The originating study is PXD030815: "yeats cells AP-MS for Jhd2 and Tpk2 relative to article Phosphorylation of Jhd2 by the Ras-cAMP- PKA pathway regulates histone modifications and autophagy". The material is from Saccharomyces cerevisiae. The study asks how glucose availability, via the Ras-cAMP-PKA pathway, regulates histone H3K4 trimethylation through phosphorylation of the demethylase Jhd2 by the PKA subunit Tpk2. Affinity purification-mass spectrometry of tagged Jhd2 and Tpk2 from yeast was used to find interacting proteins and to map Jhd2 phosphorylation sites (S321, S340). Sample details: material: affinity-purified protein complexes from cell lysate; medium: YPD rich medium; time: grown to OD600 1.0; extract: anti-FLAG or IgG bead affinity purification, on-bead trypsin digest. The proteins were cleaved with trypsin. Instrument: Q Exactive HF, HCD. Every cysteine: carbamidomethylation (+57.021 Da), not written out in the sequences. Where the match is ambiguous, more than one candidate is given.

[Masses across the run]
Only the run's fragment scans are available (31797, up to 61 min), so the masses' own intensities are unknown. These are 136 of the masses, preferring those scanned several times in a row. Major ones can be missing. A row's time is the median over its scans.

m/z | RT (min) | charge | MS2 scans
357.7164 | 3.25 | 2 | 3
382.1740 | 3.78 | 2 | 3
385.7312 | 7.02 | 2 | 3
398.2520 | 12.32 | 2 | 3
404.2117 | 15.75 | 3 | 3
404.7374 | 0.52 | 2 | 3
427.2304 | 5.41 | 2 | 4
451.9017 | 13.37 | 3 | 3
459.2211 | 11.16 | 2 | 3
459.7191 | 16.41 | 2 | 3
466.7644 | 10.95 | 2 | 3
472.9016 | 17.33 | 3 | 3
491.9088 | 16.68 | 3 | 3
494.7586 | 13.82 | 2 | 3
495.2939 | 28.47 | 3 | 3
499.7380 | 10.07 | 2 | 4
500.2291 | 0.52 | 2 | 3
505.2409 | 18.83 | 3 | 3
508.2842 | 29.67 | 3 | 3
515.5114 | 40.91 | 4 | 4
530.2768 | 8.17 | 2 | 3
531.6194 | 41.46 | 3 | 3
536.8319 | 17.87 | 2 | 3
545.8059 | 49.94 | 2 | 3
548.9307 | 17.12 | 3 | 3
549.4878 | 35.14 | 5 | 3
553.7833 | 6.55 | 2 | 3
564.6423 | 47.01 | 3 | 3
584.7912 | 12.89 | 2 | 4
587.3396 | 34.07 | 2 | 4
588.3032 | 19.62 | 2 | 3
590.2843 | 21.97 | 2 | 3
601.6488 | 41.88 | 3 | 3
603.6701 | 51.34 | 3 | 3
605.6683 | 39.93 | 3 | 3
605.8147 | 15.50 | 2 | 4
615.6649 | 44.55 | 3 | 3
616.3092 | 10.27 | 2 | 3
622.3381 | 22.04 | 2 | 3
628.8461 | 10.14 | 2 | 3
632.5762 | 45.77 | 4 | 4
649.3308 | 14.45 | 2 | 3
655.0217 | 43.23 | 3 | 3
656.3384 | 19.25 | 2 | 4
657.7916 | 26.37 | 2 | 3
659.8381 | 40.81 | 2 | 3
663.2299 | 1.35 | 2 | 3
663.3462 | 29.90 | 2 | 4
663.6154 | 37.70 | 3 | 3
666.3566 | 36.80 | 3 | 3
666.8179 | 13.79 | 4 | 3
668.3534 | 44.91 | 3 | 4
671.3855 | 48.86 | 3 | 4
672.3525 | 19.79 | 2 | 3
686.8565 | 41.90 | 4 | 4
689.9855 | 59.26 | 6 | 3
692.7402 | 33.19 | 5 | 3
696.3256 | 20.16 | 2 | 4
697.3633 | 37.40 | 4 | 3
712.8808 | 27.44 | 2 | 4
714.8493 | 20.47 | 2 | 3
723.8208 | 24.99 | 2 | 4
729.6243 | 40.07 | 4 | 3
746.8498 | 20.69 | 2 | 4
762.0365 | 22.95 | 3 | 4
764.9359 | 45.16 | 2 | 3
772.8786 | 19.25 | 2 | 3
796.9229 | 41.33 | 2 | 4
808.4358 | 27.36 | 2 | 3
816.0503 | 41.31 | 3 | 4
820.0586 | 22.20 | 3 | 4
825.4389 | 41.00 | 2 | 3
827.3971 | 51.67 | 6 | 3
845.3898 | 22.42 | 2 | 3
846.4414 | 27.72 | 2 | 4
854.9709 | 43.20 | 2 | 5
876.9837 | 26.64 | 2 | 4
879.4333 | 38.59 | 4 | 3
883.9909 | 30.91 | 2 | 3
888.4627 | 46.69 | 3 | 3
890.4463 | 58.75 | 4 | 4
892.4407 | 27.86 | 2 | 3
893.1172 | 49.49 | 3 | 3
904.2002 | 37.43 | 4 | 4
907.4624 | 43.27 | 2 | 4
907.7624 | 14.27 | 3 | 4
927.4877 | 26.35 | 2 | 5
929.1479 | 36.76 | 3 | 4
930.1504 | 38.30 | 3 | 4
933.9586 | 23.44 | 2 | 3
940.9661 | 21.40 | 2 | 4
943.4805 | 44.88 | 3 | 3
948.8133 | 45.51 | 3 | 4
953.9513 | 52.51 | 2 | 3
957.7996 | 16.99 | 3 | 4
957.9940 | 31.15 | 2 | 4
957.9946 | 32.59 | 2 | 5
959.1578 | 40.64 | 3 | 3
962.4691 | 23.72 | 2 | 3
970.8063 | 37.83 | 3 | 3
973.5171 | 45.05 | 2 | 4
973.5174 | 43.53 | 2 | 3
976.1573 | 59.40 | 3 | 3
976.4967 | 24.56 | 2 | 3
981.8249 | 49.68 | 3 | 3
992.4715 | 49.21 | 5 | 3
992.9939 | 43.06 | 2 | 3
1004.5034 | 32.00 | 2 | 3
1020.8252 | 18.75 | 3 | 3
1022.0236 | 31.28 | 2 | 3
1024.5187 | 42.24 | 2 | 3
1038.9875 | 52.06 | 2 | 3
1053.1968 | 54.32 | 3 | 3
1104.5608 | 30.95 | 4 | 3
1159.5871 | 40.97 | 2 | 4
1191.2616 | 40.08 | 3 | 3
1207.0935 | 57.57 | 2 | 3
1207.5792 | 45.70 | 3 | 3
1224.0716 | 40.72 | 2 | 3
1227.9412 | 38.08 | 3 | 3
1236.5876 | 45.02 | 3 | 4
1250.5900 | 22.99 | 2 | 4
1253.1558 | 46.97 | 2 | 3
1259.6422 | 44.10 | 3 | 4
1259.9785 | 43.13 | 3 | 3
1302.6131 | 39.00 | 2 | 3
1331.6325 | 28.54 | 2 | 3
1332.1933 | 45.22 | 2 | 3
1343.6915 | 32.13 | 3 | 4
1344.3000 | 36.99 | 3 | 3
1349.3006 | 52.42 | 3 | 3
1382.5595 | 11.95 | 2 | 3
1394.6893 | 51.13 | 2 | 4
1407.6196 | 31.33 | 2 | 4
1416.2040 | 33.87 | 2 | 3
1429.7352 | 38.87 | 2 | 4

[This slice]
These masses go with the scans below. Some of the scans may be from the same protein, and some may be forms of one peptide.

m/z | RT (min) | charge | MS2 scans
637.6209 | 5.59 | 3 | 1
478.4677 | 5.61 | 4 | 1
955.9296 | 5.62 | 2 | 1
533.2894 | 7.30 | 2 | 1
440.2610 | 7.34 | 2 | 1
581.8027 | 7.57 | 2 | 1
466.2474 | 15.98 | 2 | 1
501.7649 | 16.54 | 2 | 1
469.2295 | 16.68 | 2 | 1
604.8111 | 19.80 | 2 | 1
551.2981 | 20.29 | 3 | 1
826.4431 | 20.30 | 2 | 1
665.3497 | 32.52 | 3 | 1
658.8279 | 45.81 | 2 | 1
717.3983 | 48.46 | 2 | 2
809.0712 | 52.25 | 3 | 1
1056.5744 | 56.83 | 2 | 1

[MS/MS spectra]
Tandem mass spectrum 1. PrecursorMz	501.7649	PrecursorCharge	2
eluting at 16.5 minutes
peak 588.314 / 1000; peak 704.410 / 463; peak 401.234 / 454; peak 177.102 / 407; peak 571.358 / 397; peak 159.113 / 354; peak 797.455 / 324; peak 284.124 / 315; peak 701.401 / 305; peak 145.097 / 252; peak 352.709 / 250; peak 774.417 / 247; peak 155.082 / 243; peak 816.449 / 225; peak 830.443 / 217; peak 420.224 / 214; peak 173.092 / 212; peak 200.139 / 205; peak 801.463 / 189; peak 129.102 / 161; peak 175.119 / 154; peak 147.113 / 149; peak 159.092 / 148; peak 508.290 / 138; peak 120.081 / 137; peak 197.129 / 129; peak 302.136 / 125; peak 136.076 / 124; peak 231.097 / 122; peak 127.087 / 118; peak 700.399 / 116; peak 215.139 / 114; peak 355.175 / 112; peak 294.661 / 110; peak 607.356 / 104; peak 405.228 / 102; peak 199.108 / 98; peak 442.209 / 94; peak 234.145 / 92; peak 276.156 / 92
Ranking:
1. ATELPAWSK | 99%
From: Glucose-6-phosphate isomerase (PGI1, P12709)
Peaks accounted for: 129.102 [y1-H2O] | 145.097 [a2] | 147.113 [y1] | 155.082 [b2-H2O] | 159.092 [Imm-W] | 173.092 [b2] | 234.145 [y2] | 284.124 [b3-H2O] | 294.661 [y5²⁺] | 302.136 [b3] | 355.175 [int PAW] | 420.224 [y3] | 442.209 [int PAWS] | 588.314 [y5] | 701.401 [y6] | 830.443 [y7]

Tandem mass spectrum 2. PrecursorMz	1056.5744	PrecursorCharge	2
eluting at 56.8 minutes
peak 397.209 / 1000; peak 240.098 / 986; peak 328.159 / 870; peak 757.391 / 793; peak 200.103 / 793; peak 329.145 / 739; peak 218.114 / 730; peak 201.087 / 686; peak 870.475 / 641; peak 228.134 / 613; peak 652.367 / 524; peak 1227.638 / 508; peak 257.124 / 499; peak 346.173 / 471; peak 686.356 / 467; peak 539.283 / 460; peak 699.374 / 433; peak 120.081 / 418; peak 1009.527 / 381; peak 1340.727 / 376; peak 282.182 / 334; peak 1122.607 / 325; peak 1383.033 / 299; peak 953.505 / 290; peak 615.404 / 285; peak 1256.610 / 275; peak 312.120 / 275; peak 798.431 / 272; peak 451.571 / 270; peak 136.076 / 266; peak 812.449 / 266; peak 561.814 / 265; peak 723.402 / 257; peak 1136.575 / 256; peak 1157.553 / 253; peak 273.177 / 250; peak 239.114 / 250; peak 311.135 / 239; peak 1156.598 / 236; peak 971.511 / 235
Ranking:
1. AFPLADAALTQQILDVVQQA | 90%
From: 13 kDa ribonucleoprotein-associated protein (SNU13, P39990)
Peaks accounted for: 120.081 [Imm-F] | 200.103 [y2-H2O] | 201.087 [y2-NH3] | 218.114 [y2] | 282.182 [int PLA] | 329.145 [y3-NH3] | 346.173 [y3] | 397.209 [int PLAD] | 539.283 [int PLADAA] | 686.356 [b7] | 757.391 [b8] | 870.475 [b9] | 953.505 [b10-H2O] | 971.511 [b10] | 1227.638 [b12] | 1340.727 [b13]

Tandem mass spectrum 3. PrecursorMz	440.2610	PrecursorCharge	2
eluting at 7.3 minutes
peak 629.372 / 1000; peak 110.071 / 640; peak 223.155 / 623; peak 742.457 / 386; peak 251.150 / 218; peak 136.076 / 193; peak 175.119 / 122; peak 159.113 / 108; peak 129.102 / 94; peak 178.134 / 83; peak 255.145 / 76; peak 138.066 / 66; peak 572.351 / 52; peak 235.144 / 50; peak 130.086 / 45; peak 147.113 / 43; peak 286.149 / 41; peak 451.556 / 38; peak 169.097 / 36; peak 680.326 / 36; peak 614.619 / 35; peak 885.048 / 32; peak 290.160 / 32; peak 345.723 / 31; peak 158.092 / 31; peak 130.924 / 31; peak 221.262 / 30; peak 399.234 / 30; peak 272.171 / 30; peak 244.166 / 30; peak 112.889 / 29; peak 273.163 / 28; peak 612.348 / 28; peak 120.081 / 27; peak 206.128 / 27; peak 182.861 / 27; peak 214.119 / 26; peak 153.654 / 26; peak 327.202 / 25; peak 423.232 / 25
Ranking:
1. HIGGVIGAR | 99%
From: Nuclear localization sequence-binding protein (NSR1, P27476)
Peaks accounted for: 110.071 [Imm-H] | 158.092 [y1-NH3] | 175.119 [y1] | 214.119 [int GGV] | 223.155 [a2] | 251.150 [b2] | 286.149 [y3-NH3] | 290.160 [b3-H2O] | 327.202 [int IGGV] | 399.234 [y4-NH3] | 572.351 [y6] | 612.348 [y7-NH3] | 629.372 [y7] | 742.457 [y8]

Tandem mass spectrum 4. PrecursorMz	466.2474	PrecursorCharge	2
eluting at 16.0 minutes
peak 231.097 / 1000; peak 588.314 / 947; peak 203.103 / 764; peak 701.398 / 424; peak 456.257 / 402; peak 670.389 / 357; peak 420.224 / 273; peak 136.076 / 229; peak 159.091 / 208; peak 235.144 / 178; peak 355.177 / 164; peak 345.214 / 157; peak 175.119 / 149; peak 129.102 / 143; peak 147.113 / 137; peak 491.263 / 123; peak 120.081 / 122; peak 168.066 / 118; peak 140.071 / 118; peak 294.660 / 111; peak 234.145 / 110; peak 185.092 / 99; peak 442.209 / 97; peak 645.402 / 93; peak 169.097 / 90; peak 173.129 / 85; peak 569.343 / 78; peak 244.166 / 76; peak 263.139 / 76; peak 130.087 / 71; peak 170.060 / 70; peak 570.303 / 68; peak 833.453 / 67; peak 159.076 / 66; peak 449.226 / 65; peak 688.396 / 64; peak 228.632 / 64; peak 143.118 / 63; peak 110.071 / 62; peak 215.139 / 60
Relative to scan 1, this peptide measures about 71.03 Da lighter. Shared peaks include that scan's y1, y2, y3, y5, y5²⁺ and y6. Moved by the same mass: scan 1's b3 to 231.097 (b2 here).
Ranking:
1. TELPAWSK | 99%
From: Glucose-6-phosphate isomerase (PGI1, P12709)
Peaks accounted for: 129.102 [y1-H2O] | 130.087 [y1-NH3] | 147.113 [y1] | 159.091 [Imm-W] | 169.097 [int PA] | 203.103 [a2] | 231.097 [b2] | 234.145 [y2] | 294.660 [y5²⁺] | 355.177 [int PAW] | 420.224 [y3] | 442.209 [int PAWS] | 491.263 [y4] | 570.303 [y5-H2O] | 588.314 [y5] | 701.398 [y6]

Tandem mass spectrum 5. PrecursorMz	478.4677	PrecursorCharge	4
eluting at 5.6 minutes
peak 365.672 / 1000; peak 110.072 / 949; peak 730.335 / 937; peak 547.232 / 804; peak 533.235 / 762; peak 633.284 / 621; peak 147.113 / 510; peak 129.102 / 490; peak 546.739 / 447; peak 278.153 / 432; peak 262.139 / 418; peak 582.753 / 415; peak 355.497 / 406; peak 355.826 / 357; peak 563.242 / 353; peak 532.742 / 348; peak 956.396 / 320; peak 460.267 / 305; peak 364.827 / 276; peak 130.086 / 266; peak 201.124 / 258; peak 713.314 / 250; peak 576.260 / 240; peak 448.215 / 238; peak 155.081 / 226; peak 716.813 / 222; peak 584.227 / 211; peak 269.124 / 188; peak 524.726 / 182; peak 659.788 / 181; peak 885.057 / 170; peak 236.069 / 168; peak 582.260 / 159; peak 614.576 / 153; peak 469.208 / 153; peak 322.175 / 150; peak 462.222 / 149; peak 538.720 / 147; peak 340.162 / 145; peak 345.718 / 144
Ranking:
1. QAQQHHQDHAPGNAEDK | 90%
From: Transcription elongation factor S-II (DST1, P07273)
Peaks accounted for: 110.072 [Imm-H] | 129.102 [y1-H2O] | 130.086 [y1-NH3] | 147.113 [y1] | 155.081 [int PG] | 262.139 [y2] | 269.124 [int PGN] | 340.162 [int APGN] | 365.672 [b6²⁺] | 462.222 [y4] | 546.739 [b9-H2O²⁺] | 547.232 [b9-NH3²⁺] | 576.260 [y5] | 582.260 [b10-H2O²⁺] | 582.753 [b10-NH3²⁺] | 584.227 [int PGNAED] | 633.284 [y6] | 659.788 [y12²⁺] | 713.314 [b6-NH3] | 716.813 [b13-NH3²⁺] | 730.335 [b6] | 956.396 [b8-NH3]

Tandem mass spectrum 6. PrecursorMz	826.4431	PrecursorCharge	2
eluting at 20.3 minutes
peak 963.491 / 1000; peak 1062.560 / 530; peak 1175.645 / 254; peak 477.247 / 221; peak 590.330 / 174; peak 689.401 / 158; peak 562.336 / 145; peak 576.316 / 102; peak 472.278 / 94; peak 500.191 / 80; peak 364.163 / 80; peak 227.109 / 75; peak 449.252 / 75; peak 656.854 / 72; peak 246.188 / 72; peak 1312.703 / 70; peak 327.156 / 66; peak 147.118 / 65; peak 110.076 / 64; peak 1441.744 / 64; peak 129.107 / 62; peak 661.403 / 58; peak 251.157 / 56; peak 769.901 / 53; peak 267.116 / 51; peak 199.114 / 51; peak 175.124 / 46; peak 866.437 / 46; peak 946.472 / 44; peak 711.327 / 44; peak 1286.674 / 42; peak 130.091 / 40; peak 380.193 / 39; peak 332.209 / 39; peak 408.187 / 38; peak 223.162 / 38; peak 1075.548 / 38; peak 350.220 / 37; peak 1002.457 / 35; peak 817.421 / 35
Ranking:
1. LPEHIVPGTYIQER | 99%
From: Small ribosomal subunit protein eS10A (RPS10A, Q08745) (or a close relative)
Peaks accounted for: 350.220 [int HIV] | 364.163 [int PEH] | 380.193 [int EHI] | 449.252 [a4] | 477.247 [b4] | 562.336 [a5] | 576.316 [int PEHIV] | 590.330 [b5] | 656.854 [y11²⁺] | 661.403 [a6] | 689.401 [b6] | 769.901 [y13²⁺] | 866.437 [y7] | 946.472 [y8-NH3] | 963.491 [y8] | 1062.560 [y9] | 1175.645 [y10] | 1312.703 [y11] | 1441.744 [y12]

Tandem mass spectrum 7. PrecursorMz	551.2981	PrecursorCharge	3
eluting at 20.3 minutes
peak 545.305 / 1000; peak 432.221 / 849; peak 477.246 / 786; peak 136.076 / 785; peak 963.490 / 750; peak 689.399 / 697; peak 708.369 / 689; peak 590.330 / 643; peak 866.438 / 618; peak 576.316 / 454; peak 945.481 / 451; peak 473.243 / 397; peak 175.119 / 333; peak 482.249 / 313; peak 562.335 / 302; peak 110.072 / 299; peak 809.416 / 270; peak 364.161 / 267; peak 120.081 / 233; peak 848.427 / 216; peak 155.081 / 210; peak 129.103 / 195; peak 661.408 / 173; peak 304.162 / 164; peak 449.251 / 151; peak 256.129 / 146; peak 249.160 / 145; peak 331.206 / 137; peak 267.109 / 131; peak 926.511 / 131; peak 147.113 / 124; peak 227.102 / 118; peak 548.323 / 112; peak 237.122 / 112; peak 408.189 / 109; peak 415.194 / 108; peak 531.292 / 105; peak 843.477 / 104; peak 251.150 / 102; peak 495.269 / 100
Same neutral mass as scan 6, in a different charge state and at about the same time. Shared peaks include scan 6's b4, b5, b6, y7 and y8.
Ranking:
1. LPEHIVPGTYIQER | 99%
From: Small ribosomal subunit protein eS10A (RPS10A, Q08745) (or a close relative)
Peaks accounted for: 110.072 [Imm-H] | 136.076 [Imm-Y] | 155.081 [int PG] | 175.119 [y1] | 227.102 [int PE] | 251.150 [int HI] | 256.129 [int PGT] | 267.109 [int EH] | 304.162 [y2] | 364.161 [int PEH] | 415.194 [y3-NH3] | 432.221 [y3] | 449.251 [a4] | 473.243 [y8-H2O²⁺] | 477.246 [b4] | 482.249 [y8²⁺] | 545.305 [y4] | 562.335 [a5] | 576.316 [int PEHIV] | 590.330 [b5] | 661.408 [a6] | 689.399 [b6] | 708.369 [y5] | 809.416 [y6] | 843.477 [b8] | 848.427 [y7-H2O] | 866.438 [y7] | 926.511 [b9-H2O] | 945.481 [y8-H2O] | 963.490 [y8]

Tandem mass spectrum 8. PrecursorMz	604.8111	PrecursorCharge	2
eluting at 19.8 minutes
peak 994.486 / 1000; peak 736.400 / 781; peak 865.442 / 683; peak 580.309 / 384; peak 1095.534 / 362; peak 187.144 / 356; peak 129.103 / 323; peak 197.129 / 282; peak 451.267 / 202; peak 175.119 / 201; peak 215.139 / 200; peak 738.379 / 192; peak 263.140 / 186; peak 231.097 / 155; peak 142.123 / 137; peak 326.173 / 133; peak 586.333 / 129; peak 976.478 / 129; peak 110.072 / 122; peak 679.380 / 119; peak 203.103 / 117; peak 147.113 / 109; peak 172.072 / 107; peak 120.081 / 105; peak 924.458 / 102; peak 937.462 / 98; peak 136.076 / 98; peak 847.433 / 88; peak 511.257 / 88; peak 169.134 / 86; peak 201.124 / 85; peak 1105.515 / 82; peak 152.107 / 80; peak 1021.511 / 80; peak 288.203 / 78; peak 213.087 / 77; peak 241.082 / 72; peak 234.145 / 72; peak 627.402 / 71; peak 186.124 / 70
Ranking:
1. LTEEGVEYLR | 99%
From: Small ribosomal subunit protein eS10A (RPS10A, Q08745) (or a close relative)
Peaks accounted for: 136.076 [Imm-Y] | 175.119 [y1] | 187.144 [a2] | 197.129 [b2-H2O] | 203.103 [int TE-CO] | 213.087 [int TE-H2O] | 215.139 [b2] | 231.097 [int TE] | 288.203 [y2] | 326.173 [b3-H2O] | 451.267 [y3] | 580.309 [y4] | 679.380 [y5] | 736.400 [y6] | 847.433 [y7-H2O] | 865.442 [y7] | 976.478 [y8-H2O] | 994.486 [y8] | 1095.534 [y9]

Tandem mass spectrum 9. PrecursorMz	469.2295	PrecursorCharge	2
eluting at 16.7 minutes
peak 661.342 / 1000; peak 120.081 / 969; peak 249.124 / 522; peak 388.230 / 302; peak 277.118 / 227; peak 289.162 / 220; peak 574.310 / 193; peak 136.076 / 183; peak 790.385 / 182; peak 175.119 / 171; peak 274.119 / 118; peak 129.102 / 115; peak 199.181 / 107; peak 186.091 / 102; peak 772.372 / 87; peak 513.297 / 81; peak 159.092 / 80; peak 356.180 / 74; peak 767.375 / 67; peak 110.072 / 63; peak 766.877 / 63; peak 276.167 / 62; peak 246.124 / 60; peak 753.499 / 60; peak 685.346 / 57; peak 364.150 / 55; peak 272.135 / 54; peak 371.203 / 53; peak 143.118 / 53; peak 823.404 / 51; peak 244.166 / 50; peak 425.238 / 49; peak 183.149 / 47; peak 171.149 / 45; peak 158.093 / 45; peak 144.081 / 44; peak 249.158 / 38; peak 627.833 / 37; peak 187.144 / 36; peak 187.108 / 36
Ranking:
1. FESWVGGR | 99%
From: Glucose-6-phosphate isomerase (PGI1, P12709)
Peaks accounted for: 120.081 [Imm-F] | 158.093 [y1-NH3] | 159.092 [Imm-W] | 175.119 [y1] | 246.124 [int SW-CO] | 249.124 [a2] | 272.135 [y3-NH3] | 274.119 [int SW] | 277.118 [b2] | 289.162 [y3] | 364.150 [b3] | 371.203 [y4-NH3] | 388.230 [y4] | 574.310 [y5] | 661.342 [y6] | 772.372 [y7-H2O] | 790.385 [y7]

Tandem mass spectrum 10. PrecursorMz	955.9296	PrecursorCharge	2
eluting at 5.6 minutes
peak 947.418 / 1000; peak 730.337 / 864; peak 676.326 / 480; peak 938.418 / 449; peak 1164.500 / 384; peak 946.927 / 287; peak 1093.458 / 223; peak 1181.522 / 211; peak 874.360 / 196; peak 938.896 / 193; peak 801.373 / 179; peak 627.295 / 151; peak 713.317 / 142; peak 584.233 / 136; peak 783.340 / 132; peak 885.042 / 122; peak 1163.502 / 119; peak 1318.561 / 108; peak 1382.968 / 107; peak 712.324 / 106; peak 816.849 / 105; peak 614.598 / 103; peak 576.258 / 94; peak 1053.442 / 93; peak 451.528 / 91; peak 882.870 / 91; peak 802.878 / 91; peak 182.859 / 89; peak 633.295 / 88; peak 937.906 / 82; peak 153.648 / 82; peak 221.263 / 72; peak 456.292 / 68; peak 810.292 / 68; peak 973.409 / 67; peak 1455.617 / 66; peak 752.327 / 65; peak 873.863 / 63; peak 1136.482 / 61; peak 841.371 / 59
The same neutral mass as scan 5, in a different charge state and at about the same time. The peaks in common include scan 5's b6, y5 and y6.
Ranking:
1. QAQQHHQDHAPGNAEDK | 99%
From: Transcription elongation factor S-II (DST1, P07273)
Peaks accounted for: 576.258 [y5] | 633.295 [y6] | 712.324 [b6-H2O] | 713.317 [b6-NH3] | 730.337 [b6] | 752.327 [b14-NH3²⁺] | 783.340 [y14-H2O²⁺] | 801.373 [y8] | 816.849 [b15-NH3²⁺] | 841.371 [b7-NH3] | 873.863 [b16-H2O²⁺] | 874.360 [b16-NH3²⁺] | 882.870 [b16²⁺] | 938.418 [y9] | 946.927 [prec-H2O²⁺] | 947.418 [prec-NH3²⁺] | 973.409 [b8] | 1053.442 [y10] | 1093.458 [b9-NH3] | 1163.502 [b10-H2O] | 1164.500 [b10-NH3] | 1181.522 [b10] | 1318.561 [y12] | 1455.617 [y13]

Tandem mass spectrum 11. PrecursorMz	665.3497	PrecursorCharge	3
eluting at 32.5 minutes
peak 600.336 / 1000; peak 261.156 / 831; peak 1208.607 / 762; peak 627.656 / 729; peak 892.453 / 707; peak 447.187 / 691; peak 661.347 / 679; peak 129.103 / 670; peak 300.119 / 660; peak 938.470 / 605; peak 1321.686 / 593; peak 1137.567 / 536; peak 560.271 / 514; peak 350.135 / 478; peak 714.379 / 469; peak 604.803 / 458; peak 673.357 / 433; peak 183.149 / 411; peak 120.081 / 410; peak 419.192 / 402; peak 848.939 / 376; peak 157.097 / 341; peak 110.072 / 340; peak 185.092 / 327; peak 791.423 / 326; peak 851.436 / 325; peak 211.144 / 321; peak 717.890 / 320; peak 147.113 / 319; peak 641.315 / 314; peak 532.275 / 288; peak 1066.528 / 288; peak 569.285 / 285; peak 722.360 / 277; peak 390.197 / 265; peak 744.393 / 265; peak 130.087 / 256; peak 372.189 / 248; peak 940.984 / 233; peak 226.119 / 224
Ranking:
1. IPSDFILAAQSHNPIENK | 99%
From: Glucose-6-phosphate isomerase (PGI1, P12709)
Peaks accounted for: 110.072 [Imm-H] | 120.081 [Imm-F] | 129.103 [y1-H2O] | 130.087 [y1-NH3] | 147.113 [y1] | 157.097 [int PS-CO] | 183.149 [a2] | 185.092 [int PS] | 211.144 [b2] | 261.156 [y2] | 300.119 [int PSD] | 350.135 [int SDF] | 372.189 [y3-H2O] | 390.197 [y3] | 447.187 [int PSDF] | 532.275 [a5] | 560.271 [b5] | 569.285 [y10²⁺] | 600.336 [y5] | 604.803 [y11²⁺] | 627.656 [y17³⁺] | 661.347 [y12²⁺] | 673.357 [b6] | 714.379 [y6] | 717.890 [y13²⁺] | 791.423 [y14²⁺] | 848.939 [y15²⁺] | 851.436 [y7] | 892.453 [y16²⁺] | 938.470 [y8] | 940.984 [y17²⁺] | 1066.528 [y9] | 1137.567 [y10] | 1208.607 [y11] | 1321.686 [y12]

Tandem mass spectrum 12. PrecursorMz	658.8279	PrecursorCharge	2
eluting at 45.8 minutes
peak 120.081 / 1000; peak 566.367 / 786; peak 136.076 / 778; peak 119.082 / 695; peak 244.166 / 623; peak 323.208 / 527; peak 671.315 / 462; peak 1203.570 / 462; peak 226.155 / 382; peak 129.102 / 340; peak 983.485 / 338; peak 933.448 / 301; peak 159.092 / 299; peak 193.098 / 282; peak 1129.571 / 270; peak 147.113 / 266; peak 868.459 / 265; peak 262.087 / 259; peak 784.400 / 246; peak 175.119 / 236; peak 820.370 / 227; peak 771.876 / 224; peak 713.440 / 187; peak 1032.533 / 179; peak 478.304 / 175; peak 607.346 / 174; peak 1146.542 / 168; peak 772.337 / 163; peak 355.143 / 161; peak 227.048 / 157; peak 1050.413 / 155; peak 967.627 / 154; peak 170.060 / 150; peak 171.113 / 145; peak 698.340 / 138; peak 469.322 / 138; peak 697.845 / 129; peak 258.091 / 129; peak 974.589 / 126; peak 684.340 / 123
Ranking:
1. IGYDNFEAFLK | 99%
From: Glucose-6-phosphate isomerase (PGI1, P12709)
Peaks accounted for: 120.081 [Imm-F] | 129.102 [y1-H2O] | 136.076 [Imm-Y] | 147.113 [y1] | 171.113 [b2] | 478.304 [y4] | 607.346 [y5] | 868.459 [y7] | 983.485 [y8] | 1146.542 [y9] | 1203.570 [y10]

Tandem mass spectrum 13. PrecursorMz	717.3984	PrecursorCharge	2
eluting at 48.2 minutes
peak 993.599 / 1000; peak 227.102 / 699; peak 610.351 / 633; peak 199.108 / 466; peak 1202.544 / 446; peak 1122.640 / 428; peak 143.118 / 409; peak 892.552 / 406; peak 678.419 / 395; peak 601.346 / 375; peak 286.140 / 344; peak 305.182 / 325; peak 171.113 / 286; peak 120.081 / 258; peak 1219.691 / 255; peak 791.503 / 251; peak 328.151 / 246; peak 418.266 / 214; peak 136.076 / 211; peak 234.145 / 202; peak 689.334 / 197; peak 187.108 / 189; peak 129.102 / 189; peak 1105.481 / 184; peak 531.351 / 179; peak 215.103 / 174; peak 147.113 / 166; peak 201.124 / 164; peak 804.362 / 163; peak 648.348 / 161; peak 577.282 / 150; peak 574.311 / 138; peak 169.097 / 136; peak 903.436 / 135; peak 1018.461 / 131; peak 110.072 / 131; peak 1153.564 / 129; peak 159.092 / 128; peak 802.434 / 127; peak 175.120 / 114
Ranking:
1. VDPETTLFLIASK | 99%
From: Glucose-6-phosphate isomerase (PGI1, P12709)
Peaks accounted for: 120.081 [Imm-F] | 129.102 [y1-H2O] | 147.113 [y1] | 187.108 [a2] | 199.108 [int PE-CO] | 215.103 [b2] | 227.102 [int PE] | 234.145 [y2] | 305.182 [y3] | 328.151 [int PET] | 418.266 [y4] | 531.351 [y5] | 601.346 [y11-H2O²⁺] | 610.351 [y11²⁺] | 678.419 [y6] | 791.503 [y7] | 892.552 [y8] | 993.599 [y9] | 1122.640 [y10] | 1219.691 [y11]

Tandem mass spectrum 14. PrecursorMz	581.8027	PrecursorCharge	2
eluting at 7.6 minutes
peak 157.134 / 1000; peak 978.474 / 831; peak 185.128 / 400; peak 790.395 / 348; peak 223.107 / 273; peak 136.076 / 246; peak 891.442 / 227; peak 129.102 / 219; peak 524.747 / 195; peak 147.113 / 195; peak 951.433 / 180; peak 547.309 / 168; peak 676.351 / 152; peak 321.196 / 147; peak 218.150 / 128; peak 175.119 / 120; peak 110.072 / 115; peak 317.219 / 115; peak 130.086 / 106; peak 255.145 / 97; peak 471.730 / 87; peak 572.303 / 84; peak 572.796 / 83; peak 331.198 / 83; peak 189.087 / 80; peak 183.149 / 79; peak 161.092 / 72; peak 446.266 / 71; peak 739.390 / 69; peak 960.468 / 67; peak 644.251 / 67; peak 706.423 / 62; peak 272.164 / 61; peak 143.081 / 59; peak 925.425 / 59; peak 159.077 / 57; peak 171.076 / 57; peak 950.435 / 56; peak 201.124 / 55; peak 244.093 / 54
Ranking:
1. ALSTNETEVAK | 99%
From: Glucose-6-phosphate isomerase (PGI1, P12709)
Peaks accounted for: 129.102 [y1-H2O] | 130.086 [y1-NH3] | 147.113 [y1] | 157.134 [a2] | 161.092 [int ST-CO] | 171.076 [int ST-H2O] | 185.128 [b2] | 189.087 [int ST] | 201.124 [y2-NH3] | 218.150 [y2] | 244.093 [int NE] | 272.164 [b3] | 317.219 [y3] | 446.266 [y4] | 547.309 [y5] | 572.796 [prec-H2O²⁺] | 676.351 [y6] | 790.395 [y7] | 891.442 [y8] | 960.468 [y9-H2O] | 978.474 [y9]

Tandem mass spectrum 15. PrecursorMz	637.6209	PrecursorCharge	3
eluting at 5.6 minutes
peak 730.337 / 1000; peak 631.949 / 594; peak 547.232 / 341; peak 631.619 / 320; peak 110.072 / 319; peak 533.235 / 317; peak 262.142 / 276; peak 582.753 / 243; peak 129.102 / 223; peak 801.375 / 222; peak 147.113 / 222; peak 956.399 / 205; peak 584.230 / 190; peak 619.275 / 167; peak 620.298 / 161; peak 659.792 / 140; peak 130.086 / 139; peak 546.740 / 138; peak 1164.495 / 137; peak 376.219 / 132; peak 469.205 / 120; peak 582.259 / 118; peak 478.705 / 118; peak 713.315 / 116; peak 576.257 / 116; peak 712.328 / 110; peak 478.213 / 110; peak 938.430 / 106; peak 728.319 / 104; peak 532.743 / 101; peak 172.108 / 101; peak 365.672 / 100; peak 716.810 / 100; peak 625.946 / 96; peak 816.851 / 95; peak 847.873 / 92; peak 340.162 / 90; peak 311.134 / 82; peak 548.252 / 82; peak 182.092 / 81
Same neutral mass as scan 5, at another charge and at about the same time. The peaks in common include that scan's b6, b6²⁺, y1, y2, y5 and y12²⁺.
Ranking:
1. QAQQHHQDHAPGNAEDK | 99%
From: Transcription elongation factor S-II (DST1, P07273)
Peaks accounted for: 110.072 [Imm-H] | 129.102 [y1-H2O] | 130.086 [y1-NH3] | 147.113 [y1] | 172.108 [a2] | 182.092 [b2-H2O] | 262.142 [y2] | 311.134 [b3-NH3] | 340.162 [int APGN] | 365.672 [b6²⁺] | 469.205 [int PGNAE] | 478.213 [b8-H2O²⁺] | 478.705 [b8-NH3²⁺] | 546.740 [b9-H2O²⁺] | 547.232 [b9-NH3²⁺] | 576.257 [y5] | 582.259 [b10-H2O²⁺] | 582.753 [b10-NH3²⁺] | 584.230 [int PGNAED] | 631.619 [prec-H2O³⁺] | 631.949 [prec-NH3³⁺] | 659.792 [y12²⁺] | 712.328 [b6-H2O] | 713.315 [b6-NH3] | 716.810 [b13-NH3²⁺] | 728.319 [y13²⁺] | 730.337 [b6] | 801.375 [y8] | 816.851 [b15-NH3²⁺] | 847.873 [y15-NH3²⁺] | 938.430 [y9] | 956.399 [b8-NH3] | 1164.495 [b10-NH3]

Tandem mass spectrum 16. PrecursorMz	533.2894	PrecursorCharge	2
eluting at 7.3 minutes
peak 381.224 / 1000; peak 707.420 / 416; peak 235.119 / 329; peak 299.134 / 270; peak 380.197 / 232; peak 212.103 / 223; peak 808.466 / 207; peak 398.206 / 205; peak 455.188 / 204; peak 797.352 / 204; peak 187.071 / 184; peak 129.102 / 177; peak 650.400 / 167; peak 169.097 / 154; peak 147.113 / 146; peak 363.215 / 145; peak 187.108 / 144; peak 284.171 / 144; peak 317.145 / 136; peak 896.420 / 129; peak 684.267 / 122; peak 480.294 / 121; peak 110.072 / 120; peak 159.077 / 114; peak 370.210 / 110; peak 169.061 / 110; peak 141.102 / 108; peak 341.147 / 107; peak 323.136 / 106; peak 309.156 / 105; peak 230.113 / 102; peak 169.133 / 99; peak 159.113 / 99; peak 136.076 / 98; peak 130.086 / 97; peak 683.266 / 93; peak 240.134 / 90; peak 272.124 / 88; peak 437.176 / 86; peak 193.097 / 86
Ranking:
1. EGATGGLVPHK | 99%
From: Glucose-6-phosphate isomerase (PGI1, P12709)
Peaks accounted for: 110.072 [Imm-H] | 129.102 [y1-H2O] | 130.086 [y1-NH3] | 147.113 [y1] | 159.077 [a2] | 169.061 [b2-H2O] | 187.071 [b2] | 230.113 [a3] | 235.119 [int PH] | 284.171 [y2] | 341.147 [b4-H2O] | 363.215 [y3-H2O] | 381.224 [y3] | 455.188 [b6-H2O] | 480.294 [y4] | 650.400 [y6] | 707.420 [y7] | 808.466 [y8]

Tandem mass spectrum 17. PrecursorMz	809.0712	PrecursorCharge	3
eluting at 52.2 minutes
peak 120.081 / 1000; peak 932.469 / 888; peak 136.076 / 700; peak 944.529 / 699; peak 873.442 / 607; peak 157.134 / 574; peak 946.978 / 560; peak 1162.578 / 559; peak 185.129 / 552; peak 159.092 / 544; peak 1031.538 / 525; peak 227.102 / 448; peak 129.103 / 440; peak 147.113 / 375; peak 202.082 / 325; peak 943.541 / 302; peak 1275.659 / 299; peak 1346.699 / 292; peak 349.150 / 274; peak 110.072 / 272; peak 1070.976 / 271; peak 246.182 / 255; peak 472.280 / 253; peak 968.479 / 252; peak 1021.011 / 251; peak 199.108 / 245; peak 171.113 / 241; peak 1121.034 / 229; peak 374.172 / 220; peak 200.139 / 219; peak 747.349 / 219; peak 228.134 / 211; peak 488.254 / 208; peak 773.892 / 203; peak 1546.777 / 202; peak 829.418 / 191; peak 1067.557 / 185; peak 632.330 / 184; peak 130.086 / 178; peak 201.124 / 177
Ranking:
1. LASNFFAQAEALMVGKDEEQVK | 99%
From: Glucose-6-phosphate isomerase (PGI1, P12709)
Peaks accounted for: 120.081 [Imm-F] | 129.103 [y1-H2O] | 130.086 [y1-NH3] | 147.113 [y1] | 157.134 [a2] | 185.129 [b2] | 200.139 [int QV-CO] | 202.082 [int SN] | 228.134 [int QV] | 246.182 [y2] | 349.150 [int SNF] | 632.330 [y5] | 747.349 [y6] | 773.892 [y14²⁺] | 873.442 [y16²⁺] | 932.469 [y8] | 946.978 [y17²⁺] | 1031.538 [y9] | 1162.578 [y10] | 1275.659 [y11] | 1346.699 [y12] | 1546.777 [y14]

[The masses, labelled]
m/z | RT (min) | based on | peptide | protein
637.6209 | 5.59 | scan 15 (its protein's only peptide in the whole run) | QAQQHHQDHAPGNAEDK | DST1 (rests on one peptide)
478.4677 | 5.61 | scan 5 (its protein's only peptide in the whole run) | QAQQHHQDHAPGNAEDK | DST1 (rests on one peptide)
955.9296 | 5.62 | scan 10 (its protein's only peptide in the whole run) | QAQQHHQDHAPGNAEDK | DST1 (rests on one peptide)
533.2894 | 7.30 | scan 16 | EGATGGLVPHK | PGI1
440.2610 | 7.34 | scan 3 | HIGGVIGAR | NSR1
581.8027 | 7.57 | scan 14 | ALSTNETEVAK | PGI1
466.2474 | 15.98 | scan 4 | TELPAWSK | PGI1
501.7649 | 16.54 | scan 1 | ATELPAWSK | PGI1
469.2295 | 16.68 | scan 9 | FESWVGGR | PGI1
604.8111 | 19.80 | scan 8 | LTEEGVEYLR | RPS10A (or a close relative)
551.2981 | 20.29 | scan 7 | LPEHIVPGTYIQER | RPS10A (or a close relative)
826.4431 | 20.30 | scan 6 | LPEHIVPGTYIQER | RPS10A (or a close relative)
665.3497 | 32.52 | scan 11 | IPSDFILAAQSHNPIENK | PGI1
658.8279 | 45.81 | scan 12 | IGYDNFEAFLK | PGI1
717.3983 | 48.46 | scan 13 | VDPETTLFLIASK | PGI1
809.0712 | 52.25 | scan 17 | LASNFFAQAEALMVGKDEEQVK | PGI1
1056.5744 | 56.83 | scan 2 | AFPLADAALTQQILDVVQQA | SNU13

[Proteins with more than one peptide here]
- Scans 1, 4, 9, 11, 12, 13, 14, 16 and 17: 9 peptides of Glucose-6-phosphate isomerase (PGI1, P12709). These scans cover residues 12-20, 207-219, 254-264, 275-282, 297-307, 411-428, 434-455 and 457-467 of its 554 residues.
- Scans 6, 7 and 8: 2 peptides of Small ribosomal subunit protein eS10A (RPS10A, Q08745). These scans cover residues 68-77 and 82-95 of its 105 residues. Each could also come from a close relative.